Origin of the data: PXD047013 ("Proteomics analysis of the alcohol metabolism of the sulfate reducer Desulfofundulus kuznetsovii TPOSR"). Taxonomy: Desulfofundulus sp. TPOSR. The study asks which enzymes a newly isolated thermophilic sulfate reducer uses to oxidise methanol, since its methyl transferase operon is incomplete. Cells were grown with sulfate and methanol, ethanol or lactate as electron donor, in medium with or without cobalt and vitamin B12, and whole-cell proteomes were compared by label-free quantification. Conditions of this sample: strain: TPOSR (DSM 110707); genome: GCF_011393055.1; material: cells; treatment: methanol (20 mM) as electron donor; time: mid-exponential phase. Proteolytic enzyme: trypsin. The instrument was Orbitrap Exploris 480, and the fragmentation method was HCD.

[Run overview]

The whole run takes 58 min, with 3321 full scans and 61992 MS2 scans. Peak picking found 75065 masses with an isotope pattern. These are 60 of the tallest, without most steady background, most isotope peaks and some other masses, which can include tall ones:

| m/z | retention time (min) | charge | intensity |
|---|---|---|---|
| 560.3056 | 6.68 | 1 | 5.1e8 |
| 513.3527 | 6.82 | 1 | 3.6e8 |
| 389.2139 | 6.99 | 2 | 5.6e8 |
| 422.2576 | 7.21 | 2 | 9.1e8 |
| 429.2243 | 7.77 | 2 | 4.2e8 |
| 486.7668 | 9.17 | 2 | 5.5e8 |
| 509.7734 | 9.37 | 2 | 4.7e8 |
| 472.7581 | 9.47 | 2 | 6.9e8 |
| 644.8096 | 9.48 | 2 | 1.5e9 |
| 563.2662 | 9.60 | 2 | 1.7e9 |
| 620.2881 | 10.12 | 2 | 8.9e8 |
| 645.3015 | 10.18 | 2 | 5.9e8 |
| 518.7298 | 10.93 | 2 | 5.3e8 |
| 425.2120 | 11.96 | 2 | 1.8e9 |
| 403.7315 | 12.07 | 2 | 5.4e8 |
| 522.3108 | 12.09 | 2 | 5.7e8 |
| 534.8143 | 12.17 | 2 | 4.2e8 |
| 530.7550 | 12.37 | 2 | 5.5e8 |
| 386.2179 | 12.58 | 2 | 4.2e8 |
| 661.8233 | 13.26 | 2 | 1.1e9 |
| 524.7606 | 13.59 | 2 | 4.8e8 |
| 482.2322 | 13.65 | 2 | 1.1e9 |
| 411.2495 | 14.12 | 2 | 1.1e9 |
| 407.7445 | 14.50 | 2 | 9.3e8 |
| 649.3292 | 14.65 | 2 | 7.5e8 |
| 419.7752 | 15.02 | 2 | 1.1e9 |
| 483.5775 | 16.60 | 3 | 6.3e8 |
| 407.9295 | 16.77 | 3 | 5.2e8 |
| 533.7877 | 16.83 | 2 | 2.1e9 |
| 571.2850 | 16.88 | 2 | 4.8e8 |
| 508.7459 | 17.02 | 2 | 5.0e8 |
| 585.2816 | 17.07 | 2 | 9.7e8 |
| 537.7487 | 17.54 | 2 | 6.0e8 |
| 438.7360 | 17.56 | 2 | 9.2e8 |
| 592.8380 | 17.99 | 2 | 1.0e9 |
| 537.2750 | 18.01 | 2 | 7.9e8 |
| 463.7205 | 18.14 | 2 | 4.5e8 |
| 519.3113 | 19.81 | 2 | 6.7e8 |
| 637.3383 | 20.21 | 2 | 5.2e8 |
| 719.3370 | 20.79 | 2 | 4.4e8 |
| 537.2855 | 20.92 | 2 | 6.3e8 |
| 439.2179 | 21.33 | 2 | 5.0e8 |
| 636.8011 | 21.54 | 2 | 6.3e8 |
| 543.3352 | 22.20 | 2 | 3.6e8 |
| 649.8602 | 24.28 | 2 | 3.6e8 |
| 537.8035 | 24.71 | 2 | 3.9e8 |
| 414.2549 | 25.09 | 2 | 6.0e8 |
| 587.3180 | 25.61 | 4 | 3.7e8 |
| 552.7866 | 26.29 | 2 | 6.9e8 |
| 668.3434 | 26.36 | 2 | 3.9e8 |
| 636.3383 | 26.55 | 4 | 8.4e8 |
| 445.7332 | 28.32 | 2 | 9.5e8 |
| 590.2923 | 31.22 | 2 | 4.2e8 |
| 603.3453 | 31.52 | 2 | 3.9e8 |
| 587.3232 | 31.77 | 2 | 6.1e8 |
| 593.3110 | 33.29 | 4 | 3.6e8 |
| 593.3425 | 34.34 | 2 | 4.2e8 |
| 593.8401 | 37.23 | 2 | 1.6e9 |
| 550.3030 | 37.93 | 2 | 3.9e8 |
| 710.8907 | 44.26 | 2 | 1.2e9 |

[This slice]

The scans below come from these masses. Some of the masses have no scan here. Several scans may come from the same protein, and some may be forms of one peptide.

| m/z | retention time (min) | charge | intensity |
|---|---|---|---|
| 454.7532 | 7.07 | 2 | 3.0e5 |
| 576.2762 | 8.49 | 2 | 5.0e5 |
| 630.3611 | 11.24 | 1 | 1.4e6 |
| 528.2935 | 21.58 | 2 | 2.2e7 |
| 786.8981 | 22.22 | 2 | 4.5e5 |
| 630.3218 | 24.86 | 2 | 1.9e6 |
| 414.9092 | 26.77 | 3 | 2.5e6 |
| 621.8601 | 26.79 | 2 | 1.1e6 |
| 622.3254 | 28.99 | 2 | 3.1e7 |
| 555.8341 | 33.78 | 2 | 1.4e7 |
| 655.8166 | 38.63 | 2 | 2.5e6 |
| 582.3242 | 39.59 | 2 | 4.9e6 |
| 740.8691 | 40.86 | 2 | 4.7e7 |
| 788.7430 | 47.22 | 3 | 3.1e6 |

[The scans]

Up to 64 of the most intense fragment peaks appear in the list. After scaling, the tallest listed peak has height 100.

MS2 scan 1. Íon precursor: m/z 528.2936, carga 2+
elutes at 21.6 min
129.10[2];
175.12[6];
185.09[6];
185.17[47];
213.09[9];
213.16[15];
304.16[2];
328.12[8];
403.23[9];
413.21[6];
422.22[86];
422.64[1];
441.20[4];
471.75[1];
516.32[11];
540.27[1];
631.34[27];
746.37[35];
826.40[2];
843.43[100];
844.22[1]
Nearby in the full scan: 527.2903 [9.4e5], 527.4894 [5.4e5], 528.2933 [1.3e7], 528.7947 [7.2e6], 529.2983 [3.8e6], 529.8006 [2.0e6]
Sequences that fit:
1. IVPDDIVER	99%
Protein: Methylenetetrahydrofolate reductase (SAMN02745219_00964, A0A1M6DLP4, Desulfofundulus thermosubterraneus)
Labelled peaks:
y1 175.12
int. PD-28 185.09
a2 185.17
int. PD 213.09
b2 213.16
y2 304.16
int. PDD 328.12
y3 403.23
y7-18(2+) 413.21
y7(2+) 422.22
int. PDDI 441.20
y8(2+) 471.75
y4 516.32
b5 540.27
y5 631.34
y6 746.37
y7-17 826.40
y7 843.43

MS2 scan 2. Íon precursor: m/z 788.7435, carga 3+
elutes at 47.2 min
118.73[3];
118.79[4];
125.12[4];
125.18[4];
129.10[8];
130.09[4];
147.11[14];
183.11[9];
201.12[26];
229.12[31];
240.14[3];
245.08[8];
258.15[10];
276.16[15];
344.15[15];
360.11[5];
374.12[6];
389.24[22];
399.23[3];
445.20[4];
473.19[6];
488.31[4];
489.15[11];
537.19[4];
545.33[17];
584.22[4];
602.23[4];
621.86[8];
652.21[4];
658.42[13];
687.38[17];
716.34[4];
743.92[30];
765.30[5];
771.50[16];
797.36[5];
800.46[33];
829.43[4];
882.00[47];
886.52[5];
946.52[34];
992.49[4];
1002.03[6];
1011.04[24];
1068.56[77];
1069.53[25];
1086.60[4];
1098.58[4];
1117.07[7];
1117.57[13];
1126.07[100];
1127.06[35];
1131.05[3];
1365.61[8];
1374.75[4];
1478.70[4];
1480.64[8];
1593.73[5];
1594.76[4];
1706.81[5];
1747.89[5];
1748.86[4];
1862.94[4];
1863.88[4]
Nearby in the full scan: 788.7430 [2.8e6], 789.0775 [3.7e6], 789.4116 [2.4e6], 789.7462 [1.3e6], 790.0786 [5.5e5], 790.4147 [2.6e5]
Sequences that fit:
1. IDDEEYLIMREADILGVIEK	99%
Protein: Co-chaperonin GroES (groES, A0A1M6E6F8, Desulfofundulus thermosubterraneus)
Labelled peaks:
y1-18 129.10
y1-17 130.09
y1 147.11
a2 201.12
b2 229.12
int. DE 245.08
y2-18 258.15
y2 276.16
b3 344.15
int. DDE 360.11
int. DEE 374.12
y3 389.24
int. DILG 399.23
a4 445.20
b4 473.19
y4 488.31
int. DDEE 489.15
int. DEEY 537.19
y5 545.33
b5-18 584.22
b5 602.23
y11(2+) 621.86
y6 658.42
y12(2+) 687.38
y13(2+) 743.92
b6 765.30
y7 771.50
b13(2+) 797.36
y14(2+) 800.46
y15(2+) 882.00
y16(2+) 946.52
y17-18(2+) 1002.03
y17(2+) 1011.04
y18(2+) 1068.56
y19-18(2+) 1117.07
y19-17(2+) 1117.57
y19(2+) 1126.07
b12 1478.70
b13 1593.73
b14 1706.81

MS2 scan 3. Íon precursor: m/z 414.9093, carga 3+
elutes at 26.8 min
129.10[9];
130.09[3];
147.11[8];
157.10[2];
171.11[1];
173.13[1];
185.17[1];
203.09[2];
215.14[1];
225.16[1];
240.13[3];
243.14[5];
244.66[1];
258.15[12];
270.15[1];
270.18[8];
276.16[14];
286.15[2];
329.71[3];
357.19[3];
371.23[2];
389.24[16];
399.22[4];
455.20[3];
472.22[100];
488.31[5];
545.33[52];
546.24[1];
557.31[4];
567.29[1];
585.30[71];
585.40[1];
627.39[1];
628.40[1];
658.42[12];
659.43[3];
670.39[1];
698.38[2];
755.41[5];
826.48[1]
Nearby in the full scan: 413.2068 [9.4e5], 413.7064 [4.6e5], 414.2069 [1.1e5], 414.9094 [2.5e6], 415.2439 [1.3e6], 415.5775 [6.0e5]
Against scan 2, this peptide measures about 1121.50 Da lighter. The peaks in common include that scan's y1, y2, y3, y4, y5 and y6. Moved by the same mass: scan 2's b12 to 357.19 (b3 here), b13 to 472.22 (b4 here), b14 to 585.30 (b5 here).
Sequences that fit:
1. READILGVIEK	99%
Protein: Co-chaperonin GroES (groES, A0A1M6E6F8, Desulfofundulus thermosubterraneus)
Labelled peaks:
y1-18 129.10
y1-17 130.09
y1 147.11
int. GV 157.10
int. LG 171.11
int. IE-28 215.14
int. IE 243.14
y4(2+) 244.66
y2-18 258.15
int. LGV 270.18
y2 276.16
b2 286.15
y6(2+) 329.71
b3 357.19
y3-18 371.23
y3 389.24
int. DILG 399.22
b4-17 455.20
b4 472.22
y4 488.31
y5 545.33
a5 557.31
b5-18 567.29
b5 585.30
y6 658.42
a6 670.39
b6 698.38
b7 755.41

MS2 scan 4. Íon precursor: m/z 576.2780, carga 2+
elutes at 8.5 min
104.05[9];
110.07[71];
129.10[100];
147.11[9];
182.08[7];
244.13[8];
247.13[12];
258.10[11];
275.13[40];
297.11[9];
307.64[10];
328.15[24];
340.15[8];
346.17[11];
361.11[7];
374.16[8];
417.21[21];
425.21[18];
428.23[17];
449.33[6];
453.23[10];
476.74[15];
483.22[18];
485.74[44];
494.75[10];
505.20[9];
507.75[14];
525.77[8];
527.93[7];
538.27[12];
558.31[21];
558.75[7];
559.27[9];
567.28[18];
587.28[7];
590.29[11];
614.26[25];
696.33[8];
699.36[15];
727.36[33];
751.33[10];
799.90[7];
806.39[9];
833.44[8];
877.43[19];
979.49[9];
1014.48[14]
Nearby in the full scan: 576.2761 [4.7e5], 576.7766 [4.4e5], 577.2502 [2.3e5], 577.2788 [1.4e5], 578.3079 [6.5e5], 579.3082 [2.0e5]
Sequences that fit:
1. HHAHMLKDY	99%
Protein: Methylenetetrahydrofolate reductase (SAMN02745219_00964, A0A1M6DLP4, Desulfofundulus thermosubterraneus)
Labelled peaks:
imm. M 104.05
imm. H 110.07
y1 182.08
int. KD 244.13
a2 247.13
b2 275.13
y2 297.11
b5(2+) 307.64
b3-18 328.15
int. AHM 340.15
b3 346.17
y3 425.21
b7(2+) 428.23
int. AHML 453.23
b8-18(2+) 476.74
b4 483.22
b8(2+) 485.74
y8(2+) 507.75
b5 614.26
a6 699.36
b6 727.36
y6 806.39
y7 877.43
y8 1014.48

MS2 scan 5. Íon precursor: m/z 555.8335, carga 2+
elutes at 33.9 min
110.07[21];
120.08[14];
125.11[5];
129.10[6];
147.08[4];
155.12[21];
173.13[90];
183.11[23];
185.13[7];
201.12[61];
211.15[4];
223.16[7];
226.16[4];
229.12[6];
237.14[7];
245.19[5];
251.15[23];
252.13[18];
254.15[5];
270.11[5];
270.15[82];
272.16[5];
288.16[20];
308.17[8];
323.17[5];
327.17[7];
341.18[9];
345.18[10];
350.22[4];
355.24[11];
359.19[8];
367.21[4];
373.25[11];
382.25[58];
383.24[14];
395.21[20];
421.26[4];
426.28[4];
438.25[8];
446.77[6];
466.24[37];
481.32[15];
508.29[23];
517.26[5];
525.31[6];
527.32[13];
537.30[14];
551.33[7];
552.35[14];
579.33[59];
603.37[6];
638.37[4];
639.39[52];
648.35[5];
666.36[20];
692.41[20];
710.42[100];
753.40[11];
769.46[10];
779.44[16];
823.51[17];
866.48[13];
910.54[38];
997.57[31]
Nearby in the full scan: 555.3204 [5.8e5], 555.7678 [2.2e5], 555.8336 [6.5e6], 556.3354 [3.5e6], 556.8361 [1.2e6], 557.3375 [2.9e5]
Sequences that fit:
1. LSSIASAVHIL	99%
Protein: Methylenetetrahydrofolate reductase (SAMN02745219_00964, A0A1M6DLP4, Desulfofundulus thermosubterraneus)
Labelled peaks:
imm. H 110.07
a2 173.13
b2-18 183.11
int. IA 185.13
b2 201.12
int. HI-28 223.16
int. VH 237.14
y2 245.19
int. HI 251.15
int. SIA-18 254.15
b3-18 270.15
int. SIA 272.16
b3 288.16
int. AVH 308.17
int. VHI 350.22
int. SSIA 359.19
y3 382.25
int. SAVH 395.21
int. AVHI 421.26
y9-18(2+) 446.77
y4 481.32
y5 552.35
y6 639.39
y7-18 692.41
y7 710.42
y8 823.51
b9 866.48
y9 910.54
y10 997.57

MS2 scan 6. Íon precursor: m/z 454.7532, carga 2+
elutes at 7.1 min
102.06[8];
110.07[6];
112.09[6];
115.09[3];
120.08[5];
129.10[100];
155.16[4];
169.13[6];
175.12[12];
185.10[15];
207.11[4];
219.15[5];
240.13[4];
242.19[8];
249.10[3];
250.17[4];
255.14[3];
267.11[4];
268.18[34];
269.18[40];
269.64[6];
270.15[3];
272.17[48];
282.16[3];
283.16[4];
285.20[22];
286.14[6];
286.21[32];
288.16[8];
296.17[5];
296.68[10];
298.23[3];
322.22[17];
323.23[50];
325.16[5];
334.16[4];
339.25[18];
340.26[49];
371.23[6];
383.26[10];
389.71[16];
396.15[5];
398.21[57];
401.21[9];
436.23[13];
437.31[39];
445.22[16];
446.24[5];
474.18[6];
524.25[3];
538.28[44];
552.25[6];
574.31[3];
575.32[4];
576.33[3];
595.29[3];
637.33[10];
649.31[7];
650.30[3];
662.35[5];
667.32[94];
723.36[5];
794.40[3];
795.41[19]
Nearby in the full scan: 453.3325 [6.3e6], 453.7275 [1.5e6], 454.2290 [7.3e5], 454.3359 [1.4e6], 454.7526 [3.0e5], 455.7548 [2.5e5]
Sequences that fit:
1. IKEHEPR	99%
Protein: Methylenetetrahydrofolate reductase (SAMN02745219_00964, A0A1M6DLP4, Desulfofundulus thermosubterraneus)
Labelled peaks:
imm. E 102.06
imm. H 110.07
imm. R-17 112.09
y1 175.12
b2 242.19
y2-17 255.14
y4(2+) 269.64
y2 272.17
y5-18(2+) 325.16
y5(2+) 334.16
b3 371.23
int. EHE 396.15
y6(2+) 398.21
y3 401.21
precursor-17(2+) 446.24
int. KEHE 524.25
y4 538.28
b5 637.33
y5-18 649.31
y5-17 650.30
y5 667.32
y6 795.41

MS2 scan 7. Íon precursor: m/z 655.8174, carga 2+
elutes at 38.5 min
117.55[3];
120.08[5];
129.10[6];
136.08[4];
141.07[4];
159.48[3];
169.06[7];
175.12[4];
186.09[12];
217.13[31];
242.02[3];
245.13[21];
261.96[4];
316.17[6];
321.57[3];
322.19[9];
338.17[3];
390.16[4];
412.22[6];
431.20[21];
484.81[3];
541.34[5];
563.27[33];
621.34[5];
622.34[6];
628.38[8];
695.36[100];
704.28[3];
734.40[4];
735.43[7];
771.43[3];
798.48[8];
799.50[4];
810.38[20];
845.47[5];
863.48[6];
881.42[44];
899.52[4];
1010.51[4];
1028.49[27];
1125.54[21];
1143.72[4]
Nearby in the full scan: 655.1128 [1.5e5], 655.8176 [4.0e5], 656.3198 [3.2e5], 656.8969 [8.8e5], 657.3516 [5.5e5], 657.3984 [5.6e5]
Sequences that fit:
1. ANPFADPFEFR	99%
Protein: Methylenetetrahydrofolate reductase (SAMN02745219_00964, A0A1M6DLP4, Desulfofundulus thermosubterraneus)
Labelled peaks:
imm. F 120.08
b2-17 169.06
y1 175.12
b2 186.09
int. PF-28 217.13
int. PF 245.13
int. PFA 316.17
y2 322.19
int. PFAD 431.20
y9(2+) 563.27
y5 695.36
y6 810.38
y7 881.42
y8 1028.49
y9 1125.54

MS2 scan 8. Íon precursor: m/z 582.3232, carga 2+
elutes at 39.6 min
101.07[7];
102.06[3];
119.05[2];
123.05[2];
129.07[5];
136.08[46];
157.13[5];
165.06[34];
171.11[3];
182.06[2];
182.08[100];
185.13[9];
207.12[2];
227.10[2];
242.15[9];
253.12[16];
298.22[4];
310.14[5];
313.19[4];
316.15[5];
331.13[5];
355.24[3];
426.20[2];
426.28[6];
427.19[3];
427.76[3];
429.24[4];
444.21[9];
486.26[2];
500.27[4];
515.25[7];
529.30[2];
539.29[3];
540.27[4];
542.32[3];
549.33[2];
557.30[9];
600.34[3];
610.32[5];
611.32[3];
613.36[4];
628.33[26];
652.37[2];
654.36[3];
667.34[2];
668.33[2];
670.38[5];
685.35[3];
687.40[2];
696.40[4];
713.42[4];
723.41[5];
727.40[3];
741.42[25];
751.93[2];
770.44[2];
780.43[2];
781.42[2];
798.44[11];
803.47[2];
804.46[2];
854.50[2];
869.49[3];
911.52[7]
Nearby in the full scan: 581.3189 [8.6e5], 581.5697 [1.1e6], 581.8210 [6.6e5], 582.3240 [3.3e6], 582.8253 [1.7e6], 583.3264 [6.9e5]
Sequences that fit:
1. IAIQSDLLGAY	99%
Protein: Methylenetetrahydrofolate reductase (SAMN02745219_00964, A0A1M6DLP4, Desulfofundulus thermosubterraneus)
Labelled peaks:
imm. Q 101.07
int. GA 129.07
imm. Y 136.08
a2 157.13
int. LG 171.11
y1 182.08
b2 185.13
int. IQ 242.15
y2 253.12
b3 298.22
y3 310.14
int. AIQ 313.19
int. SDL 316.15
int. QSD 331.13
int. LLGA 355.24
b4 426.28
int. SDLL 429.24
int. IQSD 444.21
a6 600.34
b6-18 610.32
b6 628.33
a7 713.42
b7-18 723.41
b7 741.42
b8 854.50
b9 911.52

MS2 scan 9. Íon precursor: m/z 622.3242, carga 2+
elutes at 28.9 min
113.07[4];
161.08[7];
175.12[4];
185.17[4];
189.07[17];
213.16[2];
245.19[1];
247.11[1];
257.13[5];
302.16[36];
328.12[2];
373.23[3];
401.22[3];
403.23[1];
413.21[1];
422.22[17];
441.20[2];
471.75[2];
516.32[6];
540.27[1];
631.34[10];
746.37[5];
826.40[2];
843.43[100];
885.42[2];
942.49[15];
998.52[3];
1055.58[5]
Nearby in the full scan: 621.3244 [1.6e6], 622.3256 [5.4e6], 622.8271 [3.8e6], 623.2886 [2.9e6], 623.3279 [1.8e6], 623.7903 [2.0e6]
Relative to scan 1, the neutral mass is about 188.06 Da heavier. Recurring here: that scan's y1, y3, y4, y5, y6, y7, y7(2+) and y8(2+). Moved by the same mass: that scan's b2 to 401.22 (b4 here).
Sequences that fit:
1. GMIVPDDIVER	99%
Protein: Methylenetetrahydrofolate reductase (SAMN02745219_00964, A0A1M6DLP4, Desulfofundulus thermosubterraneus)
Labelled peaks:
a2 161.08
y1 175.12
int. IV-28 185.17
b2 189.07
int. IV 213.16
b3 302.16
int. PDD 328.12
a4 373.23
b4 401.22
y3 403.23
y7-18(2+) 413.21
y7(2+) 422.22
int. PDDI 441.20
y8(2+) 471.75
y4 516.32
int. PDDIV 540.27
y5 631.34
y6 746.37
y7-17 826.40
y7 843.43
y8 942.49
y9 1055.58

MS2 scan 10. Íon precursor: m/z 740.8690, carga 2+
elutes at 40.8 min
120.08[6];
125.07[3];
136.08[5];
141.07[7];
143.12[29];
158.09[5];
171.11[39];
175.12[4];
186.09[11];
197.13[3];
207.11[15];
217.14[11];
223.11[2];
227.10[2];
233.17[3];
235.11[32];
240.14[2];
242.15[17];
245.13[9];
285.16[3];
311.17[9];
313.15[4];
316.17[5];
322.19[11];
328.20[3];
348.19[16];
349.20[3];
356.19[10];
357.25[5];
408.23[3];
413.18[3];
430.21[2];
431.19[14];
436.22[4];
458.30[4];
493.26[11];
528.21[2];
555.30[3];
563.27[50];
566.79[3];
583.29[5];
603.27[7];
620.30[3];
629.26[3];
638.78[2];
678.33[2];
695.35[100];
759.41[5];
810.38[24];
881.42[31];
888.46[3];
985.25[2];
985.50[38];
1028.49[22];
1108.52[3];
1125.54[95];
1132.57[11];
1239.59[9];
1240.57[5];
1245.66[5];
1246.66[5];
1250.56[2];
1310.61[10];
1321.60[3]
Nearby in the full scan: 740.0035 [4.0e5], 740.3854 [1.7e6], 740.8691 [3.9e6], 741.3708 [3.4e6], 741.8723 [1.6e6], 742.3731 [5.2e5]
Compared with scan 7, the neutral mass is about 170.10 Da heavier. Recurring here: scan 7's y1, y2, y5, y6, y7, y8, y9 and y9(2+). Moved by the same mass: that scan's b2 to 356.19 (b4 here).
Sequences that fit:
1. AVANPFADPFEFR	99%
Protein: Methylenetetrahydrofolate reductase (SAMN02745219_00964, A0A1M6DLP4, Desulfofundulus thermosubterraneus)
Labelled peaks:
imm. F 120.08
a2 143.12
y1-17 158.09
b2 171.11
y1 175.12
int. AN 186.09
int. PF-28 217.14
b3 242.15
int. PF 245.13
int. VAN 285.16
int. PFA 316.17
y2 322.19
a4 328.20
b4 356.19
int. ANPF 430.21
int. PFAD 431.19
b5-17 436.22
y9(2+) 563.27
b6-17 583.29
y10(2+) 620.30
y5-17 678.33
y5 695.35
y6 810.38
y7 881.42
y8 1028.49
y9-17 1108.52
y9 1125.54
y10 1239.59
y11 1310.61

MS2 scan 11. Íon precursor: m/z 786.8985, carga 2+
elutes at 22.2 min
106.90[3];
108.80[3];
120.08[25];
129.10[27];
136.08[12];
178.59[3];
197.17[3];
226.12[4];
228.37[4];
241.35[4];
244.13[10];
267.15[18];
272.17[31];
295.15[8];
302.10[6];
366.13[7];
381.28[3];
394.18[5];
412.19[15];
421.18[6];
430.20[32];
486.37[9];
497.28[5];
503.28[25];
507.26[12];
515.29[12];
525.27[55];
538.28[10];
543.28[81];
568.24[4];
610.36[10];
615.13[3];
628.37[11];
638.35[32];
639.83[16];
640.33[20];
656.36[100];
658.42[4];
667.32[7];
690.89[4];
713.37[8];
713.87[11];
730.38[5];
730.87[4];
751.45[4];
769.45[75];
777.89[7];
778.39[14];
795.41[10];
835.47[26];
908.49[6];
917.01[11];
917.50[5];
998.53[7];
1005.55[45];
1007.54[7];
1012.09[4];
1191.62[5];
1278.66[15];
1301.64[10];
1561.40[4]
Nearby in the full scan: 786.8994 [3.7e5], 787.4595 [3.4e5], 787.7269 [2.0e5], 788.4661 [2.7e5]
Relative to scan 6, the neutral mass is about 664.29 Da heavier. The peaks in common include scan 6's y2, y4, y5 and y6. Moved by the same mass: scan 6's b5 to 1301.64 (b11 here).
Sequences that fit:
1. FFSGEPIKEHEPR	99%
Protein: Methylenetetrahydrofolate reductase (SAMN02745219_00964, A0A1M6DLP4, Desulfofundulus thermosubterraneus)
Labelled peaks:
imm. F 120.08
a2 267.15
y2 272.17
b2 295.15
int. FSGE 421.18
y8(2+) 503.28
y4 538.28
b5 568.24
y11(2+) 639.83
y11(2+)+i 640.33
y5 667.32
y12(2+) 713.37
y12(2+)+i 713.87
precursor-18(2+) 777.89
b7 778.39
y6 795.41
y7 908.49
y8 1005.55
y10 1191.62
y11 1278.66
b11 1301.64

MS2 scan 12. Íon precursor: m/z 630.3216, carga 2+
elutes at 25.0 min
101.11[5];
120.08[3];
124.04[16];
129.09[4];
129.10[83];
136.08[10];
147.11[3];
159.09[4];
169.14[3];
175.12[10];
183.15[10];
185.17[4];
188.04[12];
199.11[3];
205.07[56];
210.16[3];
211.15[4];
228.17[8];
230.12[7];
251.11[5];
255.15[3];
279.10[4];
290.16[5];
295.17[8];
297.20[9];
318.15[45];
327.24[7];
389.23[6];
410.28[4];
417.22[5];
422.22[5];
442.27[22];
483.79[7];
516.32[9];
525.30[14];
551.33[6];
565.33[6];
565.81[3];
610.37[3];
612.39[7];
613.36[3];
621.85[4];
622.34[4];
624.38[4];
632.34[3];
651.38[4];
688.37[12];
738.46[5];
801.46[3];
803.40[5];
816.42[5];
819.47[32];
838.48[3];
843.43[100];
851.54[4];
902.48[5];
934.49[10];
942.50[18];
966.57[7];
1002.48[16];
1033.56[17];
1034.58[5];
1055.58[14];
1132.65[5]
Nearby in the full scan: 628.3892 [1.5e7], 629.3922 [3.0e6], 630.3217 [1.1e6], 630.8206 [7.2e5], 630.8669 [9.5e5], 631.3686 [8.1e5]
Against scan 9, this peptide measures about 15.99 Da heavier. Recurring here: that scan's y1, y4, y7, y7(2+), y8 and y9. Moved by the same mass: scan 9's b2 to 205.07, b3 to 318.15, b4 to 417.22.
Sequences that fit:
1. GM[Oxidation]IVPDDIVER	99%
Protein: Methylenetetrahydrofolate reductase (SAMN02745219_00964, A0A1M6DLP4, Desulfofundulus thermosubterraneus)
Labelled peaks:
y1 175.12
b2 205.07
a3 290.16
b3 318.15
a4 389.23
b4 417.22
y7(2+) 422.22
y4 516.32
y7 843.43
y8 942.50
y9 1055.58

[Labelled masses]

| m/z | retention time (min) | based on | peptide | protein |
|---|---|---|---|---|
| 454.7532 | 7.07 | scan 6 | IKEHEPR | Methylenetetrahydrofolate reductase (A0A1M6DLP4) |
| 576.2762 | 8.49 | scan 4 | HHAHMLKDY | Methylenetetrahydrofolate reductase (A0A1M6DLP4) |
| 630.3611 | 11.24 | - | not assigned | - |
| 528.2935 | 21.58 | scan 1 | IVPDDIVER | Methylenetetrahydrofolate reductase (A0A1M6DLP4) |
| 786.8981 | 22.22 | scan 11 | FFSGEPIKEHEPR | Methylenetetrahydrofolate reductase (A0A1M6DLP4) |
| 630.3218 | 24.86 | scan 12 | GM[Oxidation]IVPDDIVER | Methylenetetrahydrofolate reductase (A0A1M6DLP4) |
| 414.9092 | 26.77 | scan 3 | READILGVIEK | groES |
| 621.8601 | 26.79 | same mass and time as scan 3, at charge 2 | READILGVIEK | groES |
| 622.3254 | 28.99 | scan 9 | GMIVPDDIVER | Methylenetetrahydrofolate reductase (A0A1M6DLP4) |
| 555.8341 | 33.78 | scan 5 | LSSIASAVHIL | Methylenetetrahydrofolate reductase (A0A1M6DLP4) |
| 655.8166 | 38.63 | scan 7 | ANPFADPFEFR | Methylenetetrahydrofolate reductase (A0A1M6DLP4) |
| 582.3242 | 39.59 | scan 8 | IAIQSDLLGAY | Methylenetetrahydrofolate reductase (A0A1M6DLP4) |
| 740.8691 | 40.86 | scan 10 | AVANPFADPFEFR | Methylenetetrahydrofolate reductase (A0A1M6DLP4) |
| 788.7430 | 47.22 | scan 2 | IDDEEYLIMREADILGVIEK | groES |

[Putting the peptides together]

- Scans 1, 4, 5, 6, 7, 8, 9, 10, 11 and 12: 9 peptides of Methylenetetrahydrofolate reductase (SAMN02745219_00964, A0A1M6DLP4, Desulfofundulus thermosubterraneus). These scans cover residues 35-43, 59-69, 87-97, 144-156, 161-173 and 239-249 of its 307 residues.
- Scans 2 and 3: 2 peptides of Co-chaperonin GroES (groES, A0A1M6E6F8, Desulfofundulus thermosubterraneus). These scans cover residues 77-96 of its 96 residues.